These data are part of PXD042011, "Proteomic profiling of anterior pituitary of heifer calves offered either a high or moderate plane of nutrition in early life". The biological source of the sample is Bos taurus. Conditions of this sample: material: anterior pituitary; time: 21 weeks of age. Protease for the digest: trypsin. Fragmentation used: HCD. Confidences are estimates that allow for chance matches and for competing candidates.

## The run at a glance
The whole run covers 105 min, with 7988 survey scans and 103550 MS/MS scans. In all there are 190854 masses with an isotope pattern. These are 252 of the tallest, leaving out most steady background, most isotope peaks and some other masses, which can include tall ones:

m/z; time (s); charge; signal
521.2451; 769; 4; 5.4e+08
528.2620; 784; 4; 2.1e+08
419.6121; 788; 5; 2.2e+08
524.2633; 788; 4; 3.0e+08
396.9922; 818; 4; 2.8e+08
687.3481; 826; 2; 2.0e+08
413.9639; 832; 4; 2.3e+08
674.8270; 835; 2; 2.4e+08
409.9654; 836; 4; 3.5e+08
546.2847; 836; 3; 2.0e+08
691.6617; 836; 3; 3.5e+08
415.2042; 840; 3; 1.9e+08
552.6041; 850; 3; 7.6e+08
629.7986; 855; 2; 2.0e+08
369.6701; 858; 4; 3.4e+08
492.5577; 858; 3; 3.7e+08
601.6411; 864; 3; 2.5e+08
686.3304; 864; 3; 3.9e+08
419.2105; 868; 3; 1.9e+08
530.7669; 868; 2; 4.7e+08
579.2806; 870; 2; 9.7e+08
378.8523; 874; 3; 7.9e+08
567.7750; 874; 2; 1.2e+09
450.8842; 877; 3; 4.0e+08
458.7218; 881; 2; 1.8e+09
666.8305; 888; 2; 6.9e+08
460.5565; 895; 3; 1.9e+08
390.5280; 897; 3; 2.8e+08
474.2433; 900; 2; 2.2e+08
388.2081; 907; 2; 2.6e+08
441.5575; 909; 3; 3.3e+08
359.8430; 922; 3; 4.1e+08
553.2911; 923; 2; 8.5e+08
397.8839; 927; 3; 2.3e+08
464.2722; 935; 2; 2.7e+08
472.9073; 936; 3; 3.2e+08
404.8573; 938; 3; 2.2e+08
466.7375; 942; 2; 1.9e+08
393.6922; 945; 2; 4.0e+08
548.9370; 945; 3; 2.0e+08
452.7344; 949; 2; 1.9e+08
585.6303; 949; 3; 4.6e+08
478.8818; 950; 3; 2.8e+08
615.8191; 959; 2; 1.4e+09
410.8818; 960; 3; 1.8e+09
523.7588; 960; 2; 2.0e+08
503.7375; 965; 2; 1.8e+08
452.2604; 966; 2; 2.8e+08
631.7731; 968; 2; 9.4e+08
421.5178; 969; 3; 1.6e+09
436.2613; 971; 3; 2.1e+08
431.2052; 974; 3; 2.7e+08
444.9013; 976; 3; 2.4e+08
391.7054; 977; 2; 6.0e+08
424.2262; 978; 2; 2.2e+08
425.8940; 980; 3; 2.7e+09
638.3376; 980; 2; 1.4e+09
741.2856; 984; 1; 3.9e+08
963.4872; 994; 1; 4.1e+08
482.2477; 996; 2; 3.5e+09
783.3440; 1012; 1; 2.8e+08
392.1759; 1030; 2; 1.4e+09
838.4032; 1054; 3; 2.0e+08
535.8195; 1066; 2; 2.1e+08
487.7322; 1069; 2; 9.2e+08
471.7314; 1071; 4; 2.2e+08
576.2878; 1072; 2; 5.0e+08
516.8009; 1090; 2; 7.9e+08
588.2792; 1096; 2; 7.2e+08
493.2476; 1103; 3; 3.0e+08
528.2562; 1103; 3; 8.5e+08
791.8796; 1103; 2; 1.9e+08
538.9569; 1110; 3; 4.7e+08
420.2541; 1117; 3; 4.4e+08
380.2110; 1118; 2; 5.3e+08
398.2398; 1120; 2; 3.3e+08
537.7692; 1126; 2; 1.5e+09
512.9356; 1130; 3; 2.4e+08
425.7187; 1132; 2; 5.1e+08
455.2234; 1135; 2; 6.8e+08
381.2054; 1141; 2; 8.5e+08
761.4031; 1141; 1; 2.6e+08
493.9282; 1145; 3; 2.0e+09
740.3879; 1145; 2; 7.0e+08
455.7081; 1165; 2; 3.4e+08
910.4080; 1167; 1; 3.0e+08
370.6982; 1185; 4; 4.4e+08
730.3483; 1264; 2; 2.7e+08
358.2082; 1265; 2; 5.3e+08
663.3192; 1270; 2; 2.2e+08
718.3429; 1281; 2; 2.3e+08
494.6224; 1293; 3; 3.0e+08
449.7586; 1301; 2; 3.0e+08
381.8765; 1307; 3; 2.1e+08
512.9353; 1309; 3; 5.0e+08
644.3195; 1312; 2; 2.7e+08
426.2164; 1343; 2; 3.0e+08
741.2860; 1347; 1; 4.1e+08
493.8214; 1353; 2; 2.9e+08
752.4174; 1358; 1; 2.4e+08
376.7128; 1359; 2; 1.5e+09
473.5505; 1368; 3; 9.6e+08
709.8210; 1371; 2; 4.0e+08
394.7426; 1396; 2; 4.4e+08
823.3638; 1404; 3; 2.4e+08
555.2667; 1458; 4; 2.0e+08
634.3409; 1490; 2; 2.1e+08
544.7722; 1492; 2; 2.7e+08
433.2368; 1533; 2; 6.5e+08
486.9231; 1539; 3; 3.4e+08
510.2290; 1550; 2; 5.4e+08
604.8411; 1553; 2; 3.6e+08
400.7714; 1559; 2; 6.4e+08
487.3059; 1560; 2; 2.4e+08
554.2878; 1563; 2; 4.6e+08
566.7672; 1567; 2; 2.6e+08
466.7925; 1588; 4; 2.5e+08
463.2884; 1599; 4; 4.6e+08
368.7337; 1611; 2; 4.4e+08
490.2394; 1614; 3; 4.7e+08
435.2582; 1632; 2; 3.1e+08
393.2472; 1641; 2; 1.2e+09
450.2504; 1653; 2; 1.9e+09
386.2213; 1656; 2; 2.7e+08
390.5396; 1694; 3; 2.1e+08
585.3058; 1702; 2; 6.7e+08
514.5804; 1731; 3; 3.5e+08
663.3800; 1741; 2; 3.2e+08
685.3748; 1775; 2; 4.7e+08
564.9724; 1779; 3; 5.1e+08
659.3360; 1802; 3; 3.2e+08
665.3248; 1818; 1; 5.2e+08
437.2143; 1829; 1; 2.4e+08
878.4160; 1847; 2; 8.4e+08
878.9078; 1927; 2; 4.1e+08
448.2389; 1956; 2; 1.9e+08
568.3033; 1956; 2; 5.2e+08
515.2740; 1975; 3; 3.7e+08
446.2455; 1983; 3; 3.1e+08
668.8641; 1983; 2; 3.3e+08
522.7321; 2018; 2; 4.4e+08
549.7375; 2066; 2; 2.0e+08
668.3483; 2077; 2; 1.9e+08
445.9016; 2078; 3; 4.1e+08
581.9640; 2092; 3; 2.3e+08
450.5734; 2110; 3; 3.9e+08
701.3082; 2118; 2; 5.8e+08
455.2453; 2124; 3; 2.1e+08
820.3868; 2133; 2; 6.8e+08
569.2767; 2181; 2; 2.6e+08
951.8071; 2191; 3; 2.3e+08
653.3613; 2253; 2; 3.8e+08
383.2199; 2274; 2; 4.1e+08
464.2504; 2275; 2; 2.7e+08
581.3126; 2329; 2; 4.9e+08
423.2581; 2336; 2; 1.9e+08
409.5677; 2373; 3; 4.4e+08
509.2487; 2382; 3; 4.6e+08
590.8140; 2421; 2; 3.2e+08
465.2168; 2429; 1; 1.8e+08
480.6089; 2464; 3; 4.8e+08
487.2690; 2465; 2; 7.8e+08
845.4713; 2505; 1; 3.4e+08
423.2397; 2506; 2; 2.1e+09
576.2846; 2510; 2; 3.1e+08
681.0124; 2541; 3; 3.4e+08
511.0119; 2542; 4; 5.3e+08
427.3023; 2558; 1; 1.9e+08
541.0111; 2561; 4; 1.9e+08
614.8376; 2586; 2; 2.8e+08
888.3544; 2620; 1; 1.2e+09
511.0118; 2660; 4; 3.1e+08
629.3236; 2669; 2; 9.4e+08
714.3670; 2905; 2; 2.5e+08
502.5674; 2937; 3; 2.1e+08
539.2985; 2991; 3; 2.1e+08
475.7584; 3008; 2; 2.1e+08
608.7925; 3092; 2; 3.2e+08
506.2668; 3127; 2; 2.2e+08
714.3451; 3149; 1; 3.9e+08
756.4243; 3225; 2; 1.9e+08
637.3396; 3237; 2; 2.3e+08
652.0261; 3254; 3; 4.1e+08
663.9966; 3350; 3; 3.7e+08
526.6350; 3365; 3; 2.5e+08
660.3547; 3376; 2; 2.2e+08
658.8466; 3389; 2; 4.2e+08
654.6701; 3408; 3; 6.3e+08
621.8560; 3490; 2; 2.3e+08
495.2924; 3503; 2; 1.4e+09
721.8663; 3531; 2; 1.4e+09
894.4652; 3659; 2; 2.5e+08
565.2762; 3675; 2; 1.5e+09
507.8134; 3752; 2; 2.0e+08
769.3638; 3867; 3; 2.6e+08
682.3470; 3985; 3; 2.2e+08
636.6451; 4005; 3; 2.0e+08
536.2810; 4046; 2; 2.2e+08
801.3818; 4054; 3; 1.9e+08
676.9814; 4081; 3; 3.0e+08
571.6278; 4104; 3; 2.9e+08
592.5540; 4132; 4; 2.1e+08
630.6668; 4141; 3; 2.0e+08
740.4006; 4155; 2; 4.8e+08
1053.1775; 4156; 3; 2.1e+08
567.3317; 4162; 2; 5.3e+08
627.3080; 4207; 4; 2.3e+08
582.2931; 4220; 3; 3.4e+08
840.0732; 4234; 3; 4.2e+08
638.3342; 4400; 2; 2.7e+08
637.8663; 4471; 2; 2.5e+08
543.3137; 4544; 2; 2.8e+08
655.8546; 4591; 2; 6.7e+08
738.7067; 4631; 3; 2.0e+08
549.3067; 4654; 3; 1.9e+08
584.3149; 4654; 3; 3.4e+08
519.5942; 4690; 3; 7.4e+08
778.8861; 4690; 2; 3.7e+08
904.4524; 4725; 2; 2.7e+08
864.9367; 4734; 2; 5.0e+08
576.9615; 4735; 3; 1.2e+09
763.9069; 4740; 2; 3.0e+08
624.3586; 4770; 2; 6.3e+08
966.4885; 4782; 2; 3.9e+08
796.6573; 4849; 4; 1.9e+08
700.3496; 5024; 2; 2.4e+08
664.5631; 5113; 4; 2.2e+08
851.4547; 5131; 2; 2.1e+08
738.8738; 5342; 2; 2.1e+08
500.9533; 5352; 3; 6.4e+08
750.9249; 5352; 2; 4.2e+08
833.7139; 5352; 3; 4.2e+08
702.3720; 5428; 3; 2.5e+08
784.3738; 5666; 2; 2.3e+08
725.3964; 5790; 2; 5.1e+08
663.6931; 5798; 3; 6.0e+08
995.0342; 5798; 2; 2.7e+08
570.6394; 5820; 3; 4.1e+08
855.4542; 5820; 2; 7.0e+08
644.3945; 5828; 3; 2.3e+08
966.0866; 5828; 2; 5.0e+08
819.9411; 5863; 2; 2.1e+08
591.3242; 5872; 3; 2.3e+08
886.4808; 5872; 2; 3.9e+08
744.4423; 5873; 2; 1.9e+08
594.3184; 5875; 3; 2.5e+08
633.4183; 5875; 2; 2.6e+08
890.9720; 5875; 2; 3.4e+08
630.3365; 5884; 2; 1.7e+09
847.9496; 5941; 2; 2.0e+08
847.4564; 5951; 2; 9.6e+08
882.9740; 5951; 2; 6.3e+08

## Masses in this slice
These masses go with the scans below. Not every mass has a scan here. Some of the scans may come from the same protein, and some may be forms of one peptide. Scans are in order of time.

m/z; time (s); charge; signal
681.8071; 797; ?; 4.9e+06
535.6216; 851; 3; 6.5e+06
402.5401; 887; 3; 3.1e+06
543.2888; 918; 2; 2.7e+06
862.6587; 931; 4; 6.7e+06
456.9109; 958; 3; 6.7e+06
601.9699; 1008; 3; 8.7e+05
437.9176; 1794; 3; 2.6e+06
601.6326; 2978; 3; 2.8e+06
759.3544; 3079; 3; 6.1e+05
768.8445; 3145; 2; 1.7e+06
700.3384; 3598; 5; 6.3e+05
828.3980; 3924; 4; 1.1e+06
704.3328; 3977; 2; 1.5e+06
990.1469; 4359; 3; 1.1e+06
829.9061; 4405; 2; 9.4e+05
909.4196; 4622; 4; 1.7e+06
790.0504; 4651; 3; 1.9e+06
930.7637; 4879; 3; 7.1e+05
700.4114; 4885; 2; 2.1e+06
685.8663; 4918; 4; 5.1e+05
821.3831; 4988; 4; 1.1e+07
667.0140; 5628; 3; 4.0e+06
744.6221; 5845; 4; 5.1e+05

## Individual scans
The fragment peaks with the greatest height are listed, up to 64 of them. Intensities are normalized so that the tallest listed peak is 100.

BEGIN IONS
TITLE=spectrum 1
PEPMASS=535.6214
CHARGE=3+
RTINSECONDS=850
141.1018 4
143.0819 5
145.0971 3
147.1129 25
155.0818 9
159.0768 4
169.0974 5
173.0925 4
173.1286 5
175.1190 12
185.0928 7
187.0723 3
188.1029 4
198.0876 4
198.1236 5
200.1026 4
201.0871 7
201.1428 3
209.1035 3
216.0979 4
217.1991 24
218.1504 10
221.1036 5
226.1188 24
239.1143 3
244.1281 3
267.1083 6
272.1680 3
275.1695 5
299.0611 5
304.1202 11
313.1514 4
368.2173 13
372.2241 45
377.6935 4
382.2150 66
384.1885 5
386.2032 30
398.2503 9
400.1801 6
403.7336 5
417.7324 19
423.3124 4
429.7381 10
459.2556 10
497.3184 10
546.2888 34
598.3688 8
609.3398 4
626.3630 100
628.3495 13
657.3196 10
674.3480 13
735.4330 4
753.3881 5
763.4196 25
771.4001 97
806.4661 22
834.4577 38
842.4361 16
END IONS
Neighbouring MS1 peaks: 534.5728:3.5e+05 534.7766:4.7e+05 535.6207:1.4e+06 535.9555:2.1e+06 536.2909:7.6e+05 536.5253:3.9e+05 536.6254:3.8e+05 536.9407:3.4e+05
Candidate peptides:
1. RLQVEHAPQSSPGAK - high, 99%
Peak labels:
b5 626.3630
y8 771.4001
b6 2+ 382.2150
y4 372.2241
b7 834.4577
y6 546.2888
y8 2+ 386.2032
b6 763.4196
y1 147.1129
internal-PQ 226.1188
a7 806.4661
b7 2+ 417.7324
y9 842.4361
y7 674.3480
y5 459.2556
b4 497.3184
y2 218.1504
y7-NH3 657.3196
internal-PG 155.0818
b3 398.2503
a5 598.3688
internal-SP 185.0928
internal-PQSS 400.1801
internal-EH 267.1083
internal-AP 169.0974
y8-H2O 753.3881
y3 275.1695
internal-APQS 384.1885
internal-PQ-CO 198.1236
internal-PQS 313.1514
y8-NH3 2+ 377.6935
b5-NH3 609.3398
internal-QS-CO 188.1029
internal-QS-H2O 198.0876
internal-QS 216.0979
internal-AP-CO 141.1018
internal-EH-CO 239.1143
internal-HA 209.1035

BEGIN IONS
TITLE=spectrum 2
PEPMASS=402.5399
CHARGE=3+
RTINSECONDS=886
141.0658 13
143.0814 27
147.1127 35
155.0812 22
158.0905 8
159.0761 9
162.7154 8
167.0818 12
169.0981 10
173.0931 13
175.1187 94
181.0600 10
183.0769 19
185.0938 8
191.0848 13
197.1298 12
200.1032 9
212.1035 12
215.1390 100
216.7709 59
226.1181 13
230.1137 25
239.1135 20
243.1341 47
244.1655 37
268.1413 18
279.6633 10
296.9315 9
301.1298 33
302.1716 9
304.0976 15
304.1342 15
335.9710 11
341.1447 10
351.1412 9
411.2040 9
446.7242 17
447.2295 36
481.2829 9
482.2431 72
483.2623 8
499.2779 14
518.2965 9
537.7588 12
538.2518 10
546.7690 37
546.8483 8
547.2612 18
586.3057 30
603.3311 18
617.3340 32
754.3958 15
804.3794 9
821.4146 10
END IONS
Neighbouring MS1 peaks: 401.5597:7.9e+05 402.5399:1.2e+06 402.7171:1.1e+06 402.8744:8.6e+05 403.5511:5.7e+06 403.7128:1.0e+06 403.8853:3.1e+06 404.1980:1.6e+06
Candidate peptides:
1. IEAASMSGAGRR - high, 99%
Peak labels:
a2 215.1390
y1 175.1187
y10 2+ 482.2431
b2 243.1341
y11 2+ 546.7690
y6-NH3 586.3057
internal-AA 143.0814
internal-AAS 230.1137
y6 603.3311
y9 2+ 446.7242
y5-NH3 499.2779
internal-AS-H2O 141.0658
internal-AAS-H2O 212.1035
y11-H2O 2+ 537.7588
y11-NH3 2+ 538.2518
internal-AS 159.0761
y8-NH3 804.3794
y6 2+ 302.1716
y8 2+ 411.2040
y1-NH3 158.0905

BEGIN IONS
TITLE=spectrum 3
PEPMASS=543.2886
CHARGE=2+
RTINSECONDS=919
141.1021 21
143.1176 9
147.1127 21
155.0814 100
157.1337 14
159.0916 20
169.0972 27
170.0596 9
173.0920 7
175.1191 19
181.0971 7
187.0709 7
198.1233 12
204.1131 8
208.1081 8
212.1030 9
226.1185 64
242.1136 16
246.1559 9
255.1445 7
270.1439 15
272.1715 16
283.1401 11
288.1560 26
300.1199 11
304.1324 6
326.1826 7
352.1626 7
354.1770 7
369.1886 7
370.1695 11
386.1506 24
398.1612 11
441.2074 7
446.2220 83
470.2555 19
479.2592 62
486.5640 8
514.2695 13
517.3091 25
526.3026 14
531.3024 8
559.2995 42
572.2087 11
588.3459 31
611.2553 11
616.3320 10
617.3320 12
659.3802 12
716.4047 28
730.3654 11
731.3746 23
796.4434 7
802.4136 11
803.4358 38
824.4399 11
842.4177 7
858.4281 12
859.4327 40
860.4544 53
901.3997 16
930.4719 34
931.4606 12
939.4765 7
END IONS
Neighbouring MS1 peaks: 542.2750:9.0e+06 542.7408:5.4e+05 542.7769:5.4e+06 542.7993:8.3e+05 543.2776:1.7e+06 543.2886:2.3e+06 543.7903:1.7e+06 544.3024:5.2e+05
Candidate peptides:
1. GAPGSGAAAATVR - high, 99%
Peak labels:
b3 226.1185
y11 2+ 479.2592
y10 860.4544
y9 803.4358
y6 588.3459
y8 716.4047
y5 517.3091
y1 175.1191
y11-H2O 2+ 470.2555
internal-PGS 242.1136
y7 659.3802
a3 198.1233
b4 283.1401
b5 370.1695
b3-H2O 208.1081
internal-PGSGAA 441.2074
b5-H2O 352.1626
a4 255.1445

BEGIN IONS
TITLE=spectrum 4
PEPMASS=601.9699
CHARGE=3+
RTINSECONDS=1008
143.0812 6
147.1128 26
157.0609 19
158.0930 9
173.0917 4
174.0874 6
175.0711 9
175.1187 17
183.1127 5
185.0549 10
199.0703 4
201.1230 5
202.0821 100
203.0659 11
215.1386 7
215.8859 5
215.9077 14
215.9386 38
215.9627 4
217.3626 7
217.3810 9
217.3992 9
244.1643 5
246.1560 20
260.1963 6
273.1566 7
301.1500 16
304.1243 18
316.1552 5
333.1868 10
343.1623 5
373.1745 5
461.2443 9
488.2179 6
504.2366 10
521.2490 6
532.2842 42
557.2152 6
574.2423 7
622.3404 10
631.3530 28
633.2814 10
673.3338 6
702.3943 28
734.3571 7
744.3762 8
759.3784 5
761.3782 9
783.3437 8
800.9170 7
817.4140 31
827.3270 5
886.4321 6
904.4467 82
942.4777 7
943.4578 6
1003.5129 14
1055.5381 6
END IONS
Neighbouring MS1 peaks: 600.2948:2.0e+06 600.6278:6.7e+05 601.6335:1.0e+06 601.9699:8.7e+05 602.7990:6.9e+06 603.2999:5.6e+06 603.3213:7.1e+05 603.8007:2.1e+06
Candidate peptides:
1. SDLEDQRVVKEEEAR as its M+1 isotope - high, 99%
Peak labels:
y2 246.1560
y1 175.1187
b2 203.0659
y5 633.2814
y10 2+ 622.3404
y4 504.2366
b2-H2O 185.0549
y6 761.3782
y1-NH3 158.0930
a2 175.0711
y12 2+ 744.3762
y13 2+ 800.9170

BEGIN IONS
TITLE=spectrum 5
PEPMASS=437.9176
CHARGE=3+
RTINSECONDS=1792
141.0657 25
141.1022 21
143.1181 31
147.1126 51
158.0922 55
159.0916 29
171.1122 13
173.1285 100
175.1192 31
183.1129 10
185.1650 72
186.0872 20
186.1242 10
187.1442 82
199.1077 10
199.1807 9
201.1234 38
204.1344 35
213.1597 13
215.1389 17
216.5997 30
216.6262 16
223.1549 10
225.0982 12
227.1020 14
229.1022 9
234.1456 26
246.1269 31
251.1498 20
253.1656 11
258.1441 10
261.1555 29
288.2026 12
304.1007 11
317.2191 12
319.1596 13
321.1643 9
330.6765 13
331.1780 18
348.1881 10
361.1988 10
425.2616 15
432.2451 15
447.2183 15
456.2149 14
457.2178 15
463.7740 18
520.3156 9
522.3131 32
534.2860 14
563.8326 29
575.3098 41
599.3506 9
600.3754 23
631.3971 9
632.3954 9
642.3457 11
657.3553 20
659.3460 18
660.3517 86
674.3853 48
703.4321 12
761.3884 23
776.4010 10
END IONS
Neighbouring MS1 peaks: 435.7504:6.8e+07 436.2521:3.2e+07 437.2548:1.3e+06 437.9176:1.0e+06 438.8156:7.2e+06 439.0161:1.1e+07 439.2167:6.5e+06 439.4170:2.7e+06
Candidate peptides:
1. NASLIRPLGEGGK - high, 99%
Peak labels:
a2 158.0922
y1 147.1126
y2 204.1344
y3 261.1555
y11 2+ 563.8326
b2 186.0872
y7 657.3553
y9 2+ 463.7740
prec-NH3 3+ 432.2451
y5 447.2183
y2-H2O 186.1242
y10 2+ 520.3156
y12 2+ 599.3506

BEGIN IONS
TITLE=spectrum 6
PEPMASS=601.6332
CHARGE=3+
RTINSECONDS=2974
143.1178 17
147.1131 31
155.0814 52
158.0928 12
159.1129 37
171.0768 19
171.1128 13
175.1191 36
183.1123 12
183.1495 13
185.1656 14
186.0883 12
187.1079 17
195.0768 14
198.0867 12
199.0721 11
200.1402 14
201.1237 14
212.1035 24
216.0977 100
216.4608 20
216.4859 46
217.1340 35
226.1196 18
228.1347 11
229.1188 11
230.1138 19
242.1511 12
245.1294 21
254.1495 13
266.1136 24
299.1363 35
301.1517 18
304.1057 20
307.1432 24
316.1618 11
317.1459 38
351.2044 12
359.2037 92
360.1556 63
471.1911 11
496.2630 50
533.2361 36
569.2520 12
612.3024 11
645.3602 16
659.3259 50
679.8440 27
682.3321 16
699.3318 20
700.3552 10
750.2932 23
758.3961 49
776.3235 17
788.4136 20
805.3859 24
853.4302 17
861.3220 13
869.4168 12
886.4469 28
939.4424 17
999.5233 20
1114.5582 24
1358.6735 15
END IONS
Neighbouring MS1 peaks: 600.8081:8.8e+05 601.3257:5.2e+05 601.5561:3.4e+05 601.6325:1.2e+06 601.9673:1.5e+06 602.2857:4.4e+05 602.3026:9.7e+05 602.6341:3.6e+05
Candidate peptides:
1. TNTQPFDLQVYHPSR - high, 99%
Peak labels:
b2 216.0977
y3 359.2037
internal-PFD 360.1556
y4 496.2630
y5 659.3259
y6 758.3961
b3 317.1459
y1 175.1191
b3-H2O 299.1363
y7 886.4469
y11 2+ 679.8440
y9 1114.5582
y8 999.5233
y11 1358.6735
b2-H2O 198.0867
y7-NH3 869.4168
y1-NH3 158.0928
b2-NH3 199.0721

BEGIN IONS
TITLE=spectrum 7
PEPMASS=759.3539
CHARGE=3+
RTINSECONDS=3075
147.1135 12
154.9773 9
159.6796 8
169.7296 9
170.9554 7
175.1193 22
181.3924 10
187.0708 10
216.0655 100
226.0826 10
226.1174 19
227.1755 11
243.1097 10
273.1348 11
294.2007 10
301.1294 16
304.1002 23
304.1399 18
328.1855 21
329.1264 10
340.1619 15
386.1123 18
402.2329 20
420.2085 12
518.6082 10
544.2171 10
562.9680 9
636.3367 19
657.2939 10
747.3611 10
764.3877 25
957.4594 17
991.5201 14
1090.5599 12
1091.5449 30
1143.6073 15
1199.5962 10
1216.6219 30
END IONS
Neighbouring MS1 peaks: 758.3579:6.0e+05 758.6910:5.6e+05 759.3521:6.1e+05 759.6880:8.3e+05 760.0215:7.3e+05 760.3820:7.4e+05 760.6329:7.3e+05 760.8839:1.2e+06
Candidate peptides:
1. ENC[Carbamidomethyl]PAC[Carbamidomethyl]SQLPQNIQFSPSAK - fairly high, 90%
Peak labels:
y11 1216.6219
y7 764.3877
y4 402.2329
y6 636.3367
b3-H2O 386.1123
internal-PQN 340.1619
y9 991.5201
y1 147.1135
b2-H2O 226.0826
internal-PAC[Carbamidomethyl]SQ 544.2171
y11-NH3 1199.5962
y7-NH3 747.3611
internal-C[Carbamidomethyl]PA 329.1264

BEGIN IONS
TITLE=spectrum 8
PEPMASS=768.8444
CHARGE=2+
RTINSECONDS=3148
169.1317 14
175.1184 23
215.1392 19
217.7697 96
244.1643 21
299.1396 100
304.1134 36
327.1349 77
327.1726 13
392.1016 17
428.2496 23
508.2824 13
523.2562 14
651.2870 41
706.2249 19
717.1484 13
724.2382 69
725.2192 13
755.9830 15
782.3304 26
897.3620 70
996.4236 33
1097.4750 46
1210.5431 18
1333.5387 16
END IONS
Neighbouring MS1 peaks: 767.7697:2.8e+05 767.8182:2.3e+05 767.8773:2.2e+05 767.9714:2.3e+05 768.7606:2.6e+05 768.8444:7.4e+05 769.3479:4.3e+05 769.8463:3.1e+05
Candidate peptides:
1. YYLTVDMGSTAC[Carbamidomethyl]R - high, 99%
Peak labels:
a2 299.1396
b2 327.1349
y8 897.3620
y10 1097.4750
y6 651.2870
y9 996.4236
y7 782.3304
y1 175.1184
internal-LT 215.1392
y11 1210.5431
b4-H2O 523.2562

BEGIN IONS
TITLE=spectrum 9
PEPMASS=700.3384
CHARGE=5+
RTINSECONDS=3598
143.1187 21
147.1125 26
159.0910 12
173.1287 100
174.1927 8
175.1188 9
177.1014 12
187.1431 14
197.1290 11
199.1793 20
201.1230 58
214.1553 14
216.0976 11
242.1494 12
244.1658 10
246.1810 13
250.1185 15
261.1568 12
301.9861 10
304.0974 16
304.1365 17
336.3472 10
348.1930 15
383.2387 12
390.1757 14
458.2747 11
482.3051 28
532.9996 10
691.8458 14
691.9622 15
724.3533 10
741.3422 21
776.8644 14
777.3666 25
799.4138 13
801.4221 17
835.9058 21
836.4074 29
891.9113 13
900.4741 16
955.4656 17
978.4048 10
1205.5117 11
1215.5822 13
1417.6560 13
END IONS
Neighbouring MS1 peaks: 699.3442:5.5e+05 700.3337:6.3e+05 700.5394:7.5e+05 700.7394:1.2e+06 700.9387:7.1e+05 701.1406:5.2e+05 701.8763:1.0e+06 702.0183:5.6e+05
Candidate peptides:
1. SLFPSHPHSAYEQAFQGDESVRIDAMDVHVK - fairly high, 90%
Peak labels:
a2 173.1287
b2 201.1230
y15 2+ isotope 836.4074
y4 482.3051
y1 147.1125
b14 2+ isotope 777.3666
b13 2+ 741.3422
y15 2+ 835.9058
b3 348.1930
b14 2+ 776.8644
y2 246.1810
y7 799.4138
y3 383.2387
internal-LF 261.1568

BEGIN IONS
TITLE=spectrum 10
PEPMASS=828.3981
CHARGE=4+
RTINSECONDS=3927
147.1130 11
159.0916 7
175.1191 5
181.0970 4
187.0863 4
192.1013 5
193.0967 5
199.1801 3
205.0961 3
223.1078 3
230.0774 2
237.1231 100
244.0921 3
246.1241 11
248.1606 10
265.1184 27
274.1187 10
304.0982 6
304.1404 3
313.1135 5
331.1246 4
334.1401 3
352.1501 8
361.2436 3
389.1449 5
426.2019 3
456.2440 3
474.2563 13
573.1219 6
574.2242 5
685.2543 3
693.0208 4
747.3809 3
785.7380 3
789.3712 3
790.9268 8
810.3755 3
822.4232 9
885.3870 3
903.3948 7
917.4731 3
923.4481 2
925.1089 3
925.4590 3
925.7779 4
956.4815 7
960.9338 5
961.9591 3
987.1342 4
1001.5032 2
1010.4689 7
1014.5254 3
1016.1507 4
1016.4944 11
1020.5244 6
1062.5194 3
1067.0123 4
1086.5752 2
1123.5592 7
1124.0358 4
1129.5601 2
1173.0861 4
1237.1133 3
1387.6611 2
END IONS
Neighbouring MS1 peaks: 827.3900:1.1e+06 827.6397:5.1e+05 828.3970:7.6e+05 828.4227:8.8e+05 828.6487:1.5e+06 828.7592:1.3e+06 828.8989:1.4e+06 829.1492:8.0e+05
Candidate peptides:
1. TYSWDNAQVILVGNKC[Carbamidomethyl]DMEEERVVPTEK - fairly high, 90%
Peak labels:
a2 237.1231
b2 265.1184
y4 474.2563
internal-SW-CO 246.1241
y1 147.1130
internal-SW 274.1187
b3 352.1501
imm(W) 159.0916
y19 2+ 1123.5592
y17 2+ 1010.4689
y16 2+ 960.9338
internal-SWD 389.1449
y20 2+ 1173.0861
y18 2+ 1067.0123
y26 3+ 1016.1507
y25 3+ 987.1342
y21 2+ 1237.1133
b16 2+ 925.4590
b3-H2O 334.1401
y4-H2O 456.2440
y24 3+ 925.1089
internal-DN 230.0774
y9 1086.5752

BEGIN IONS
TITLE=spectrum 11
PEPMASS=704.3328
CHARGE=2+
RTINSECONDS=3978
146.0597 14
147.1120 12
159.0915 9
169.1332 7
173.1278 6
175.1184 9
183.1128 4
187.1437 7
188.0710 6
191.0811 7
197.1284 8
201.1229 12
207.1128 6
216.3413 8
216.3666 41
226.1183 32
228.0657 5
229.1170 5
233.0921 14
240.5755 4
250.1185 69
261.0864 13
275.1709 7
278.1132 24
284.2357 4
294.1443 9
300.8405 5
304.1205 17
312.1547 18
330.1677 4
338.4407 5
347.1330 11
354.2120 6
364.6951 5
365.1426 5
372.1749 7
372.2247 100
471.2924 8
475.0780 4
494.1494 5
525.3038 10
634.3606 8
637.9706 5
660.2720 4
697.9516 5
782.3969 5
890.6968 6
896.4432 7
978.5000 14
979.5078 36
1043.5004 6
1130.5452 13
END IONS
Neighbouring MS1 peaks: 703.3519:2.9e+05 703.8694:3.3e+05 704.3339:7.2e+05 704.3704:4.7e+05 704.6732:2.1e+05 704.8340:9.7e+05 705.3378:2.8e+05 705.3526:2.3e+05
Candidate peptides:
1. NYSFDFYVPQK - high, 99%
Peak labels:
y3 372.2247
a2 250.1185
internal-PQ 226.1183
b2 278.1132
y9 1130.5452
b2-NH3 261.0864
y1 147.1120
b3-H2O 347.1330
y5 634.3606
y4 471.2924
internal-VP 197.1284
y7 896.4432
internal-VP-CO 169.1332
y2 275.1709
y8 1043.5004
y3-H2O 354.2120
b3 365.1426

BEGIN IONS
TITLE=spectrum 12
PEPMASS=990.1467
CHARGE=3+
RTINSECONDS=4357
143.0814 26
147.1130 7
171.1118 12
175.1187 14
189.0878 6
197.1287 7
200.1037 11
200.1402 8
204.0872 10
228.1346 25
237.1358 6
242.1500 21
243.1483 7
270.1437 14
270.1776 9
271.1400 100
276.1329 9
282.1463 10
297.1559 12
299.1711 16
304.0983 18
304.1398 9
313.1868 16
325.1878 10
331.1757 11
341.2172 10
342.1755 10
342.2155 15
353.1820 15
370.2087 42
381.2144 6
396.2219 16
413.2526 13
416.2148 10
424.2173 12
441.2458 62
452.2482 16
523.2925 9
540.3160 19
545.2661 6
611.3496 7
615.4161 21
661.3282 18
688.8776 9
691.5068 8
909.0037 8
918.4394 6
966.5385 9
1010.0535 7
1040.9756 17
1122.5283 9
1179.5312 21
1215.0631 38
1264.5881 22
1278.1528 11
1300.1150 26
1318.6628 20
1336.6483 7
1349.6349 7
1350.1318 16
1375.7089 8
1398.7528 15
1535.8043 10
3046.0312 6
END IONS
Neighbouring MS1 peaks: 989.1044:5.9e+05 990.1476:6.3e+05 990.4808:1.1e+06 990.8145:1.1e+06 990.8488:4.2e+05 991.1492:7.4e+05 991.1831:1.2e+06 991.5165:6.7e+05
Candidate peptides:
1. AAQVAVANYNMGSNSDYYYRDITILR - fairly high, 90%
Peak labels:
b3 271.1400
b5 441.2458
b4 370.2087
y20 2+ 1215.0631
y22 2+ 1300.1150
b2 143.0814
internal-QV 228.1346
y21 2+ 1264.5881
y5 615.4161
internal-AVA 242.1500
y19 2+ 1179.5312
b6 540.3160
y17 2+ 1040.9756
internal-AQV 299.1711
y23 2+ isotope 1350.1318
b4-NH3 353.1820
a4 342.2155
y1 175.1187
a5 413.2526
b5-NH3 424.2173
internal-VA 171.1118
internal-AQ 200.1037
internal-VAVA 341.2172
b6-NH3 523.2925
y18 2+ 1122.5283
internal-QV-CO 200.1402
a3 243.1483
y23 2+ 1349.6349
b7 611.3496
y15 2+ 918.4394

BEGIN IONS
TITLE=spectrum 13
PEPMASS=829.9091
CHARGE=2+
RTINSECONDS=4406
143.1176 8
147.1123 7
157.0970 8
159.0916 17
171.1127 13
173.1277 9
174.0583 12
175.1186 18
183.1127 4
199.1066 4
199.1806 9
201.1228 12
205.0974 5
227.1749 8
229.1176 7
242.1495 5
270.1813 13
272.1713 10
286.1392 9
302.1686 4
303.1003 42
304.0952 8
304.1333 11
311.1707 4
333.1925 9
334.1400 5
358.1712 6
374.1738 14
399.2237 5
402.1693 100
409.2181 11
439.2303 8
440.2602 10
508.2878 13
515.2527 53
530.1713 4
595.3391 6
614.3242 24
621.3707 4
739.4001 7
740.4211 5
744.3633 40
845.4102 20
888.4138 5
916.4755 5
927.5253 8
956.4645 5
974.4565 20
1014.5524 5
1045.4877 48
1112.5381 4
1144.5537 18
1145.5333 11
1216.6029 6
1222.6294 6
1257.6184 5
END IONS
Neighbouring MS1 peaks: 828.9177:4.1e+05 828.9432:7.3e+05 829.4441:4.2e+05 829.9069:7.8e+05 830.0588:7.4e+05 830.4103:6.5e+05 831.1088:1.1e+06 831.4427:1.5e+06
Candidate peptides:
1. [Acetyl]-MEVLVAETPSQQER - high, 99%
Peak labels:
b3 402.1693
b4 515.2527
y9 1045.4877
b2 303.1003
y6 744.3633
b5 614.3242
y7 845.4102
y8 974.4565
y1 175.1186
y10 1144.5537
a3 374.1738
internal-VA 171.1127
internal-EV-CO 201.1228
b1 174.0583
internal-TPS 286.1392
internal-VA-CO 143.1176
internal-EV 229.1176
internal-TP 199.1066

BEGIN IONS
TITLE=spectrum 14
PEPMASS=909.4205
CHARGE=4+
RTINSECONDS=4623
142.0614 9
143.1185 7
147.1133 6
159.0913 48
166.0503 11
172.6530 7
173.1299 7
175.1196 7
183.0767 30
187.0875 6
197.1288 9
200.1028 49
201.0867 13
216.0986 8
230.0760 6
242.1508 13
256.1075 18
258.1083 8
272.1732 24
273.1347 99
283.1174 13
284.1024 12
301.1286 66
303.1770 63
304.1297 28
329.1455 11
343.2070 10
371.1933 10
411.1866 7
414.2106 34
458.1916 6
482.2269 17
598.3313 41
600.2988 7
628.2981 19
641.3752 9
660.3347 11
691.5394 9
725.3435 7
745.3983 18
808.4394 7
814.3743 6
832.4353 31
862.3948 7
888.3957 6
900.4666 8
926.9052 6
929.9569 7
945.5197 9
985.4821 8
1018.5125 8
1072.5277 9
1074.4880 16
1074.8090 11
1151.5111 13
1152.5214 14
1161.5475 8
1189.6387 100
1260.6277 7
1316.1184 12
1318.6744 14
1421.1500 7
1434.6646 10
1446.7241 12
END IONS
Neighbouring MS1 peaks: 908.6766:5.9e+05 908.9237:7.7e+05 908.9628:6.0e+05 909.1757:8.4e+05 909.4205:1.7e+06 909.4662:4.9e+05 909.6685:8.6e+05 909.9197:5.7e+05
Candidate peptides:
1. NWISQLQMHAYC[Carbamidomethyl]ENPDIVLC[Carbamidomethyl]GNKSDLEDQR as its M+1 isotope - fairly high, 90%
Peak labels:
a2 273.1347
b2 301.1286
y2 303.1770
imm(W) 159.0913
b3 414.2106
b2-H2O 283.1174
b2-NH3 284.1024
y5 660.3347
y12 1434.6646
y10 1161.5475
y7 862.3948
y16 2+ 929.9569
y1 175.1196
b24-H2O 2+ 1421.1500
b14 2+ 888.3957

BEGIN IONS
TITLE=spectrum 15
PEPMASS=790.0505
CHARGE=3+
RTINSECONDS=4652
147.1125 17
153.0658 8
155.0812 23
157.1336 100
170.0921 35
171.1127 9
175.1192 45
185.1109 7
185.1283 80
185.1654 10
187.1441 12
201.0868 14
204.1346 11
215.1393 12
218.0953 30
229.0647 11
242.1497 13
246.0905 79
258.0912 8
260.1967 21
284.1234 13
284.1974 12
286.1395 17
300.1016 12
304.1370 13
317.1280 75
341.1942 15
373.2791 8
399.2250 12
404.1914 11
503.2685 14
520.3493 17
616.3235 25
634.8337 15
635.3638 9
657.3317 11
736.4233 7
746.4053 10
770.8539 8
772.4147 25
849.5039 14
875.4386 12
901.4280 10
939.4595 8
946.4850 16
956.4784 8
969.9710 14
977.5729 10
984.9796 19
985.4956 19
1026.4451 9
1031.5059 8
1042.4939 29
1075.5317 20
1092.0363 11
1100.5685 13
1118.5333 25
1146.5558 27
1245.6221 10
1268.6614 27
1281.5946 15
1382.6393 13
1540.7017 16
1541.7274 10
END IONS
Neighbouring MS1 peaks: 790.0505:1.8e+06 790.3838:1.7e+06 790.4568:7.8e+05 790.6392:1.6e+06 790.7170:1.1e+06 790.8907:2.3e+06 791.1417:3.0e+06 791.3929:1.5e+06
Candidate peptides:
1. NMAIGIDLGTTYSC[Carbamidomethyl]VGVFQHGK - high, 99%
Peak labels:
b2 246.0905
b3 317.1280
a2 218.0953
y10 1118.5333
y7 772.4147
y5 616.3235
internal-GID 286.1395
y1 147.1125
y14 1540.7017
y3 341.1942
y11 1281.5946
y18 2+ 969.9710
y12 1382.6393
internal-AIG 242.1497
internal-IGI 284.1974
internal-IGID 399.2250
b3-NH3 300.1016
b2-NH3 229.0647
y2 204.1346
y9 1031.5059
y14 2+ 770.8539

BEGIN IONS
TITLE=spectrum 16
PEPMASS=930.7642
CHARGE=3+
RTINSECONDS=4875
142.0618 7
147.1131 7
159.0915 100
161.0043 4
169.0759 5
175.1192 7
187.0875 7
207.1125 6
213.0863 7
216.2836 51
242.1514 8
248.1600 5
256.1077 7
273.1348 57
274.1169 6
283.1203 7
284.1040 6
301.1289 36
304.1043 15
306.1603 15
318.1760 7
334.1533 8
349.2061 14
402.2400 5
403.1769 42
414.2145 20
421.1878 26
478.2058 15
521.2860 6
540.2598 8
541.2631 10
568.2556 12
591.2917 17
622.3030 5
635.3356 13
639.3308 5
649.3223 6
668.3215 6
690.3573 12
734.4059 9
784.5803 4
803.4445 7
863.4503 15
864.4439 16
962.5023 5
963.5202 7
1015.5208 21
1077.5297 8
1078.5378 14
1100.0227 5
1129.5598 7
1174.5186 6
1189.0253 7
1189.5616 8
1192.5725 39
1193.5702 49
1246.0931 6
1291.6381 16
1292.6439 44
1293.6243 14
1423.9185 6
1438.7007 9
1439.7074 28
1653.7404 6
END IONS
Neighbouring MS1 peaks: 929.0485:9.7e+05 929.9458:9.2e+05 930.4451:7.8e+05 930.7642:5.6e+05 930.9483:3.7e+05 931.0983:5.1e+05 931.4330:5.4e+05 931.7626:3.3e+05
Candidate peptides:
1. NWISQLQMHAYC[Carbamidomethyl]ENPDIVLC[Carbamidomethyl]GNK - fairly high, 90%
Peak labels:
imm(W) 159.0915
a2 273.1348
b10-NH3 isotope 1193.5702
b10-NH3 1192.5725
b2 301.1289
y9 1015.5208
b3 414.2145
y5 591.2917
y4 478.2058
y6 690.3573
y10 1129.5598
y7 803.4445
y1 147.1131
b2-H2O 283.1203
y3 318.1760
y20 2+ 1189.0253
b2-NH3 284.1040

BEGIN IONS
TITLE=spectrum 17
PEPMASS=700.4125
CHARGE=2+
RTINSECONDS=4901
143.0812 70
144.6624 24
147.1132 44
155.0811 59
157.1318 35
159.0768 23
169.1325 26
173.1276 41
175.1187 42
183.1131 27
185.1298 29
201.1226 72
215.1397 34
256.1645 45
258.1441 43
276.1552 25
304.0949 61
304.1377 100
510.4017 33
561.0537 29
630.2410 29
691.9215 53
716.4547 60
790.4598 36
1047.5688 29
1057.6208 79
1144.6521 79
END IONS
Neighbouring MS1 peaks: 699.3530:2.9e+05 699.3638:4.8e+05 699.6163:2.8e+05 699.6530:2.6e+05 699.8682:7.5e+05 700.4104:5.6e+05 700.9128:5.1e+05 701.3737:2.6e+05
Candidate peptides:
1. AALSGANVLTLIEK - fairly high, 90%
Peak labels:
y11 1144.6521
y10 1057.6208
b2 143.0812
y6 716.4547
b3 256.1645
y1 147.1132
y2-H2O 258.1441
y2 276.1552

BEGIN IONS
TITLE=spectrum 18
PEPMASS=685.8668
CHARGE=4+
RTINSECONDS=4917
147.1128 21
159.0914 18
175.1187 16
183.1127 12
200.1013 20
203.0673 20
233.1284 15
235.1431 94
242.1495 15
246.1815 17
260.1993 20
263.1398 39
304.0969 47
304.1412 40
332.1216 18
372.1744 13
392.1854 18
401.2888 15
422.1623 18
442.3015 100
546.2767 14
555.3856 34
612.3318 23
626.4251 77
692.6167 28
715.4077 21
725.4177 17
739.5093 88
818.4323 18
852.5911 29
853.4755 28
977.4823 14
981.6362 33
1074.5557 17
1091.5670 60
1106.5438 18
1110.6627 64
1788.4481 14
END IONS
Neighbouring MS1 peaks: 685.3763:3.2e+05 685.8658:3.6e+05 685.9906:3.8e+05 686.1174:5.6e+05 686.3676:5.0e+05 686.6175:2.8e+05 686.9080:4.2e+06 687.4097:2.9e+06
Candidate peptides:
1. QQLEILQLAQAQGLDPPSHHFELK - fairly high, 90%
Peak labels:
y9 1091.5670
b7 853.4755
b5 612.3318
y1 147.1128
y2 260.1993
y9-NH3 1074.5557
b6 725.4177
y8-NH3 977.4823
y9 2+ 546.2767

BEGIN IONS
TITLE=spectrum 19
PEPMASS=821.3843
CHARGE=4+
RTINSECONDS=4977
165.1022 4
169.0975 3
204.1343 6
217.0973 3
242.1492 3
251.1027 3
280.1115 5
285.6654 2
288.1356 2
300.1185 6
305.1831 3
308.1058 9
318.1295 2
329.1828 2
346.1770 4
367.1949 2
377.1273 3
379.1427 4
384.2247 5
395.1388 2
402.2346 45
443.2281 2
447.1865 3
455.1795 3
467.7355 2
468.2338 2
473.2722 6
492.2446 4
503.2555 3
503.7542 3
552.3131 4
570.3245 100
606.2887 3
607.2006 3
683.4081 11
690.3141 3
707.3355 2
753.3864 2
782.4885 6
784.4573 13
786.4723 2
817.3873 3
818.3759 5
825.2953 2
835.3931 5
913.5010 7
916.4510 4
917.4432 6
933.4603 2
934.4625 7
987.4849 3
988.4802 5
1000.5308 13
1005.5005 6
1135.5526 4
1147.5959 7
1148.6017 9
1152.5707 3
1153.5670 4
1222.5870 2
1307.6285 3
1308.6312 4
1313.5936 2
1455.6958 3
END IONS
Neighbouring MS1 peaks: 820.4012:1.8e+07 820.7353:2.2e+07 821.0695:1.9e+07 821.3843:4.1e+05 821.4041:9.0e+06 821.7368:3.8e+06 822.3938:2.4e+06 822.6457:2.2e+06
Candidate peptides:
1. TNTQPFDLQVYHPSRQPMAPNPC[Carbamidomethyl]EANGGR - low, 60%
Peak labels:
b17 2+ 1005.5005
b8 917.4432
b3-NH3 300.1185
b11 isotope 1308.6312
b11 1307.6285
Probably mixed in: YSIQNTQVAFC[Carbamidomethyl]FSETIPAPTGK (3+, m/z 820.40): y2 204.1343, b2 251.1027, y3 305.1831, y4 402.2346, y5 473.2722, b4 492.2446, y6 570.3245, b5 606.2887, y7 683.4081, b6 707.3355, y8 784.4573, b7 835.3931, y9 913.5010, b8 934.4625, y10 1000.5308, y11 1147.5959, b10 1152.5707

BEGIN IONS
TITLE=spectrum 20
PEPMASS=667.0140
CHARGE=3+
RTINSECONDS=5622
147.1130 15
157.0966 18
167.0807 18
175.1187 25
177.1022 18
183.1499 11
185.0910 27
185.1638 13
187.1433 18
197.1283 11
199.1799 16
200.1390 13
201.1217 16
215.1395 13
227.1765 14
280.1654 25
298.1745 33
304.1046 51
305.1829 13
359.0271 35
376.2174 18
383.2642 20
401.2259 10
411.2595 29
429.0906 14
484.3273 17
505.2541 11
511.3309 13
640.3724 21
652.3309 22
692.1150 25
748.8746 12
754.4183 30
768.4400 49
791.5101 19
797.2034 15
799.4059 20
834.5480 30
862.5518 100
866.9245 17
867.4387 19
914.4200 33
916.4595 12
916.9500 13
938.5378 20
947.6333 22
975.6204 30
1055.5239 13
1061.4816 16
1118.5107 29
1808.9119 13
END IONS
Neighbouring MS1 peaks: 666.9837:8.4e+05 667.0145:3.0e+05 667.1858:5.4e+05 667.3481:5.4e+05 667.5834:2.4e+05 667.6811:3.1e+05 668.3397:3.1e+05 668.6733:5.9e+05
Candidate peptides:
1. GRLLAEQLGFDFFEASAK - high, 99%
Peak labels:
b7 768.4400
y8 914.4200
y10 1118.5107
y6 652.3309
b6 640.3724
y7 799.4059
b9 938.5378
y4 376.2174
y9 1061.4816
y2-NH3 201.1217
y1 147.1130
y2-H2O 200.1390
y3 305.1829
b5 511.3309
y5 505.2541

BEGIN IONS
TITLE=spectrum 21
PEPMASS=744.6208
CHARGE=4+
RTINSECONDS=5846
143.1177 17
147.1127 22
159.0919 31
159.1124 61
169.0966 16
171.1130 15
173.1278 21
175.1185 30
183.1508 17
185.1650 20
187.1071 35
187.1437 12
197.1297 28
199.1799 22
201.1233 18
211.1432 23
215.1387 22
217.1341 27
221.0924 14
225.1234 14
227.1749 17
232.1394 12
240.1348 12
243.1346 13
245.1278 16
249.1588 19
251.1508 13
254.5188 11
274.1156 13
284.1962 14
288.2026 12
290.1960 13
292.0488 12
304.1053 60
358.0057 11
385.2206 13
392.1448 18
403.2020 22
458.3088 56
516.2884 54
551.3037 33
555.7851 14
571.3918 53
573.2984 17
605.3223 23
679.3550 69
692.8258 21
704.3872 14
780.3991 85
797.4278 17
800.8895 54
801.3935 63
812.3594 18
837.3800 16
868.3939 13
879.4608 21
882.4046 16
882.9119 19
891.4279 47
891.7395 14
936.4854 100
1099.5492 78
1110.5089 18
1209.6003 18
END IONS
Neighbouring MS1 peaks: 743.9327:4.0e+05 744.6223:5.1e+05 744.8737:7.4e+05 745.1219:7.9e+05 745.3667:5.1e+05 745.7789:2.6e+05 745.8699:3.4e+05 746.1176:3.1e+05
Candidate peptides:
1. RGLSHPFSIDVFEDYIYGVTYINNR - high, 99%
Peak labels:
y8 936.4854
y6 780.3991
y9 1099.5492
y5 679.3550
b14 2+ isotope 801.3935
b14 2+ 800.8895
y4 516.2884
b5 551.3037
y1 175.1185
b11 2+ 605.3223
y3 403.2020
y7 879.4608
internal-FED 392.1448
b10 2+ 555.7851

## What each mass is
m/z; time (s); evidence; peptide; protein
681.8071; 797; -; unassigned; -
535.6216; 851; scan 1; RLQVEHAPQSSPGAK; HDDC3
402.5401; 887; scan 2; IEAASMSGAGRR; LRP1
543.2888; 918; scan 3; GAPGSGAAAATVR; COG5
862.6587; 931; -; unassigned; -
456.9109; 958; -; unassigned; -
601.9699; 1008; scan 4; SDLEDQRVVKEEEAR as its M+1 isotope; RAB27A
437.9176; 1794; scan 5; NASLIRPLGEGGK; COG5
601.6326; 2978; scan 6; TNTQPFDLQVYHPSR; LRP1
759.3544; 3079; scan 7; ENC[Carbamidomethyl]PAC[Carbamidomethyl]SQLPQNIQFSPSAK; UBA3
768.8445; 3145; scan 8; YYLTVDMGSTAC[Carbamidomethyl]R; CST6
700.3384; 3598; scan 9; SLFPSHPHSAYEQAFQGDESVRIDAMDVHVK; LRP1
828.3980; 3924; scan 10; TYSWDNAQVILVGNKC[Carbamidomethyl]DMEEERVVPTEK; RAB3B
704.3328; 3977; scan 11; NYSFDFYVPQK; OAF
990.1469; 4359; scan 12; AAQVAVANYNMGSNSDYYYRDITILR; CST6
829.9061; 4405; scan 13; [Acetyl]-MEVLVAETPSQQER; PALM
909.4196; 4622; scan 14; NWISQLQMHAYC[Carbamidomethyl]ENPDIVLC[Carbamidomethyl]GNKSDLEDQR as its M+1 isotope; RAB27A
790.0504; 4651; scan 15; NMAIGIDLGTTYSC[Carbamidomethyl]VGVFQHGK; HSPA1A
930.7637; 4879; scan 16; NWISQLQMHAYC[Carbamidomethyl]ENPDIVLC[Carbamidomethyl]GNK; RAB27A
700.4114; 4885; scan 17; AALSGANVLTLIEK; LRP1
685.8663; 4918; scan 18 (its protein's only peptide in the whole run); QQLEILQLAQAQGLDPPSHHFELK; CC2D1B (rests on one peptide)
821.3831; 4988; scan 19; TNTQPFDLQVYHPSRQPMAPNPC[Carbamidomethyl]EANGGR (uncertain); LRP1, if the peptide is right
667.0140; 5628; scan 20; GRLLAEQLGFDFFEASAK; RAB3B
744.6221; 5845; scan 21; RGLSHPFSIDVFEDYIYGVTYINNR; LRP1

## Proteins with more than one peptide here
- Scans 2, 6, 9, 17 and 21: 5 peptides of Prolow-density lipoprotein receptor-related protein 1 (LRP1, E1BGJ0). These scans cover residues 1413-1424, 1518-1532, 2361-2374, 3882-3912 and 4089-4113 of its 4546 residues. Scan 19 may belong here too.
- Scans 3 and 5: 2 peptides of Conserved oligomeric Golgi complex subunit 5 (COG5, A0AAA9TFK3). These scans cover residues 14-26 and 676-688 of its 843 residues.
- Scans 4, 14 and 16: 3 peptides of small monomeric GTPase (RAB27A, A6QLB1). These scans cover residues 112-149 of its 221 residues.
- Scans 8 and 12: 2 peptides of Cystatin E/M (CST6, Q5DPW9). These scans cover residues 51-76 and 87-99 of its 149 residues.
- Scans 10 and 20: 2 peptides of Ras-related protein Rab-3B (RAB3B, P10948). These scans cover residues 122-167 of its 219 residues.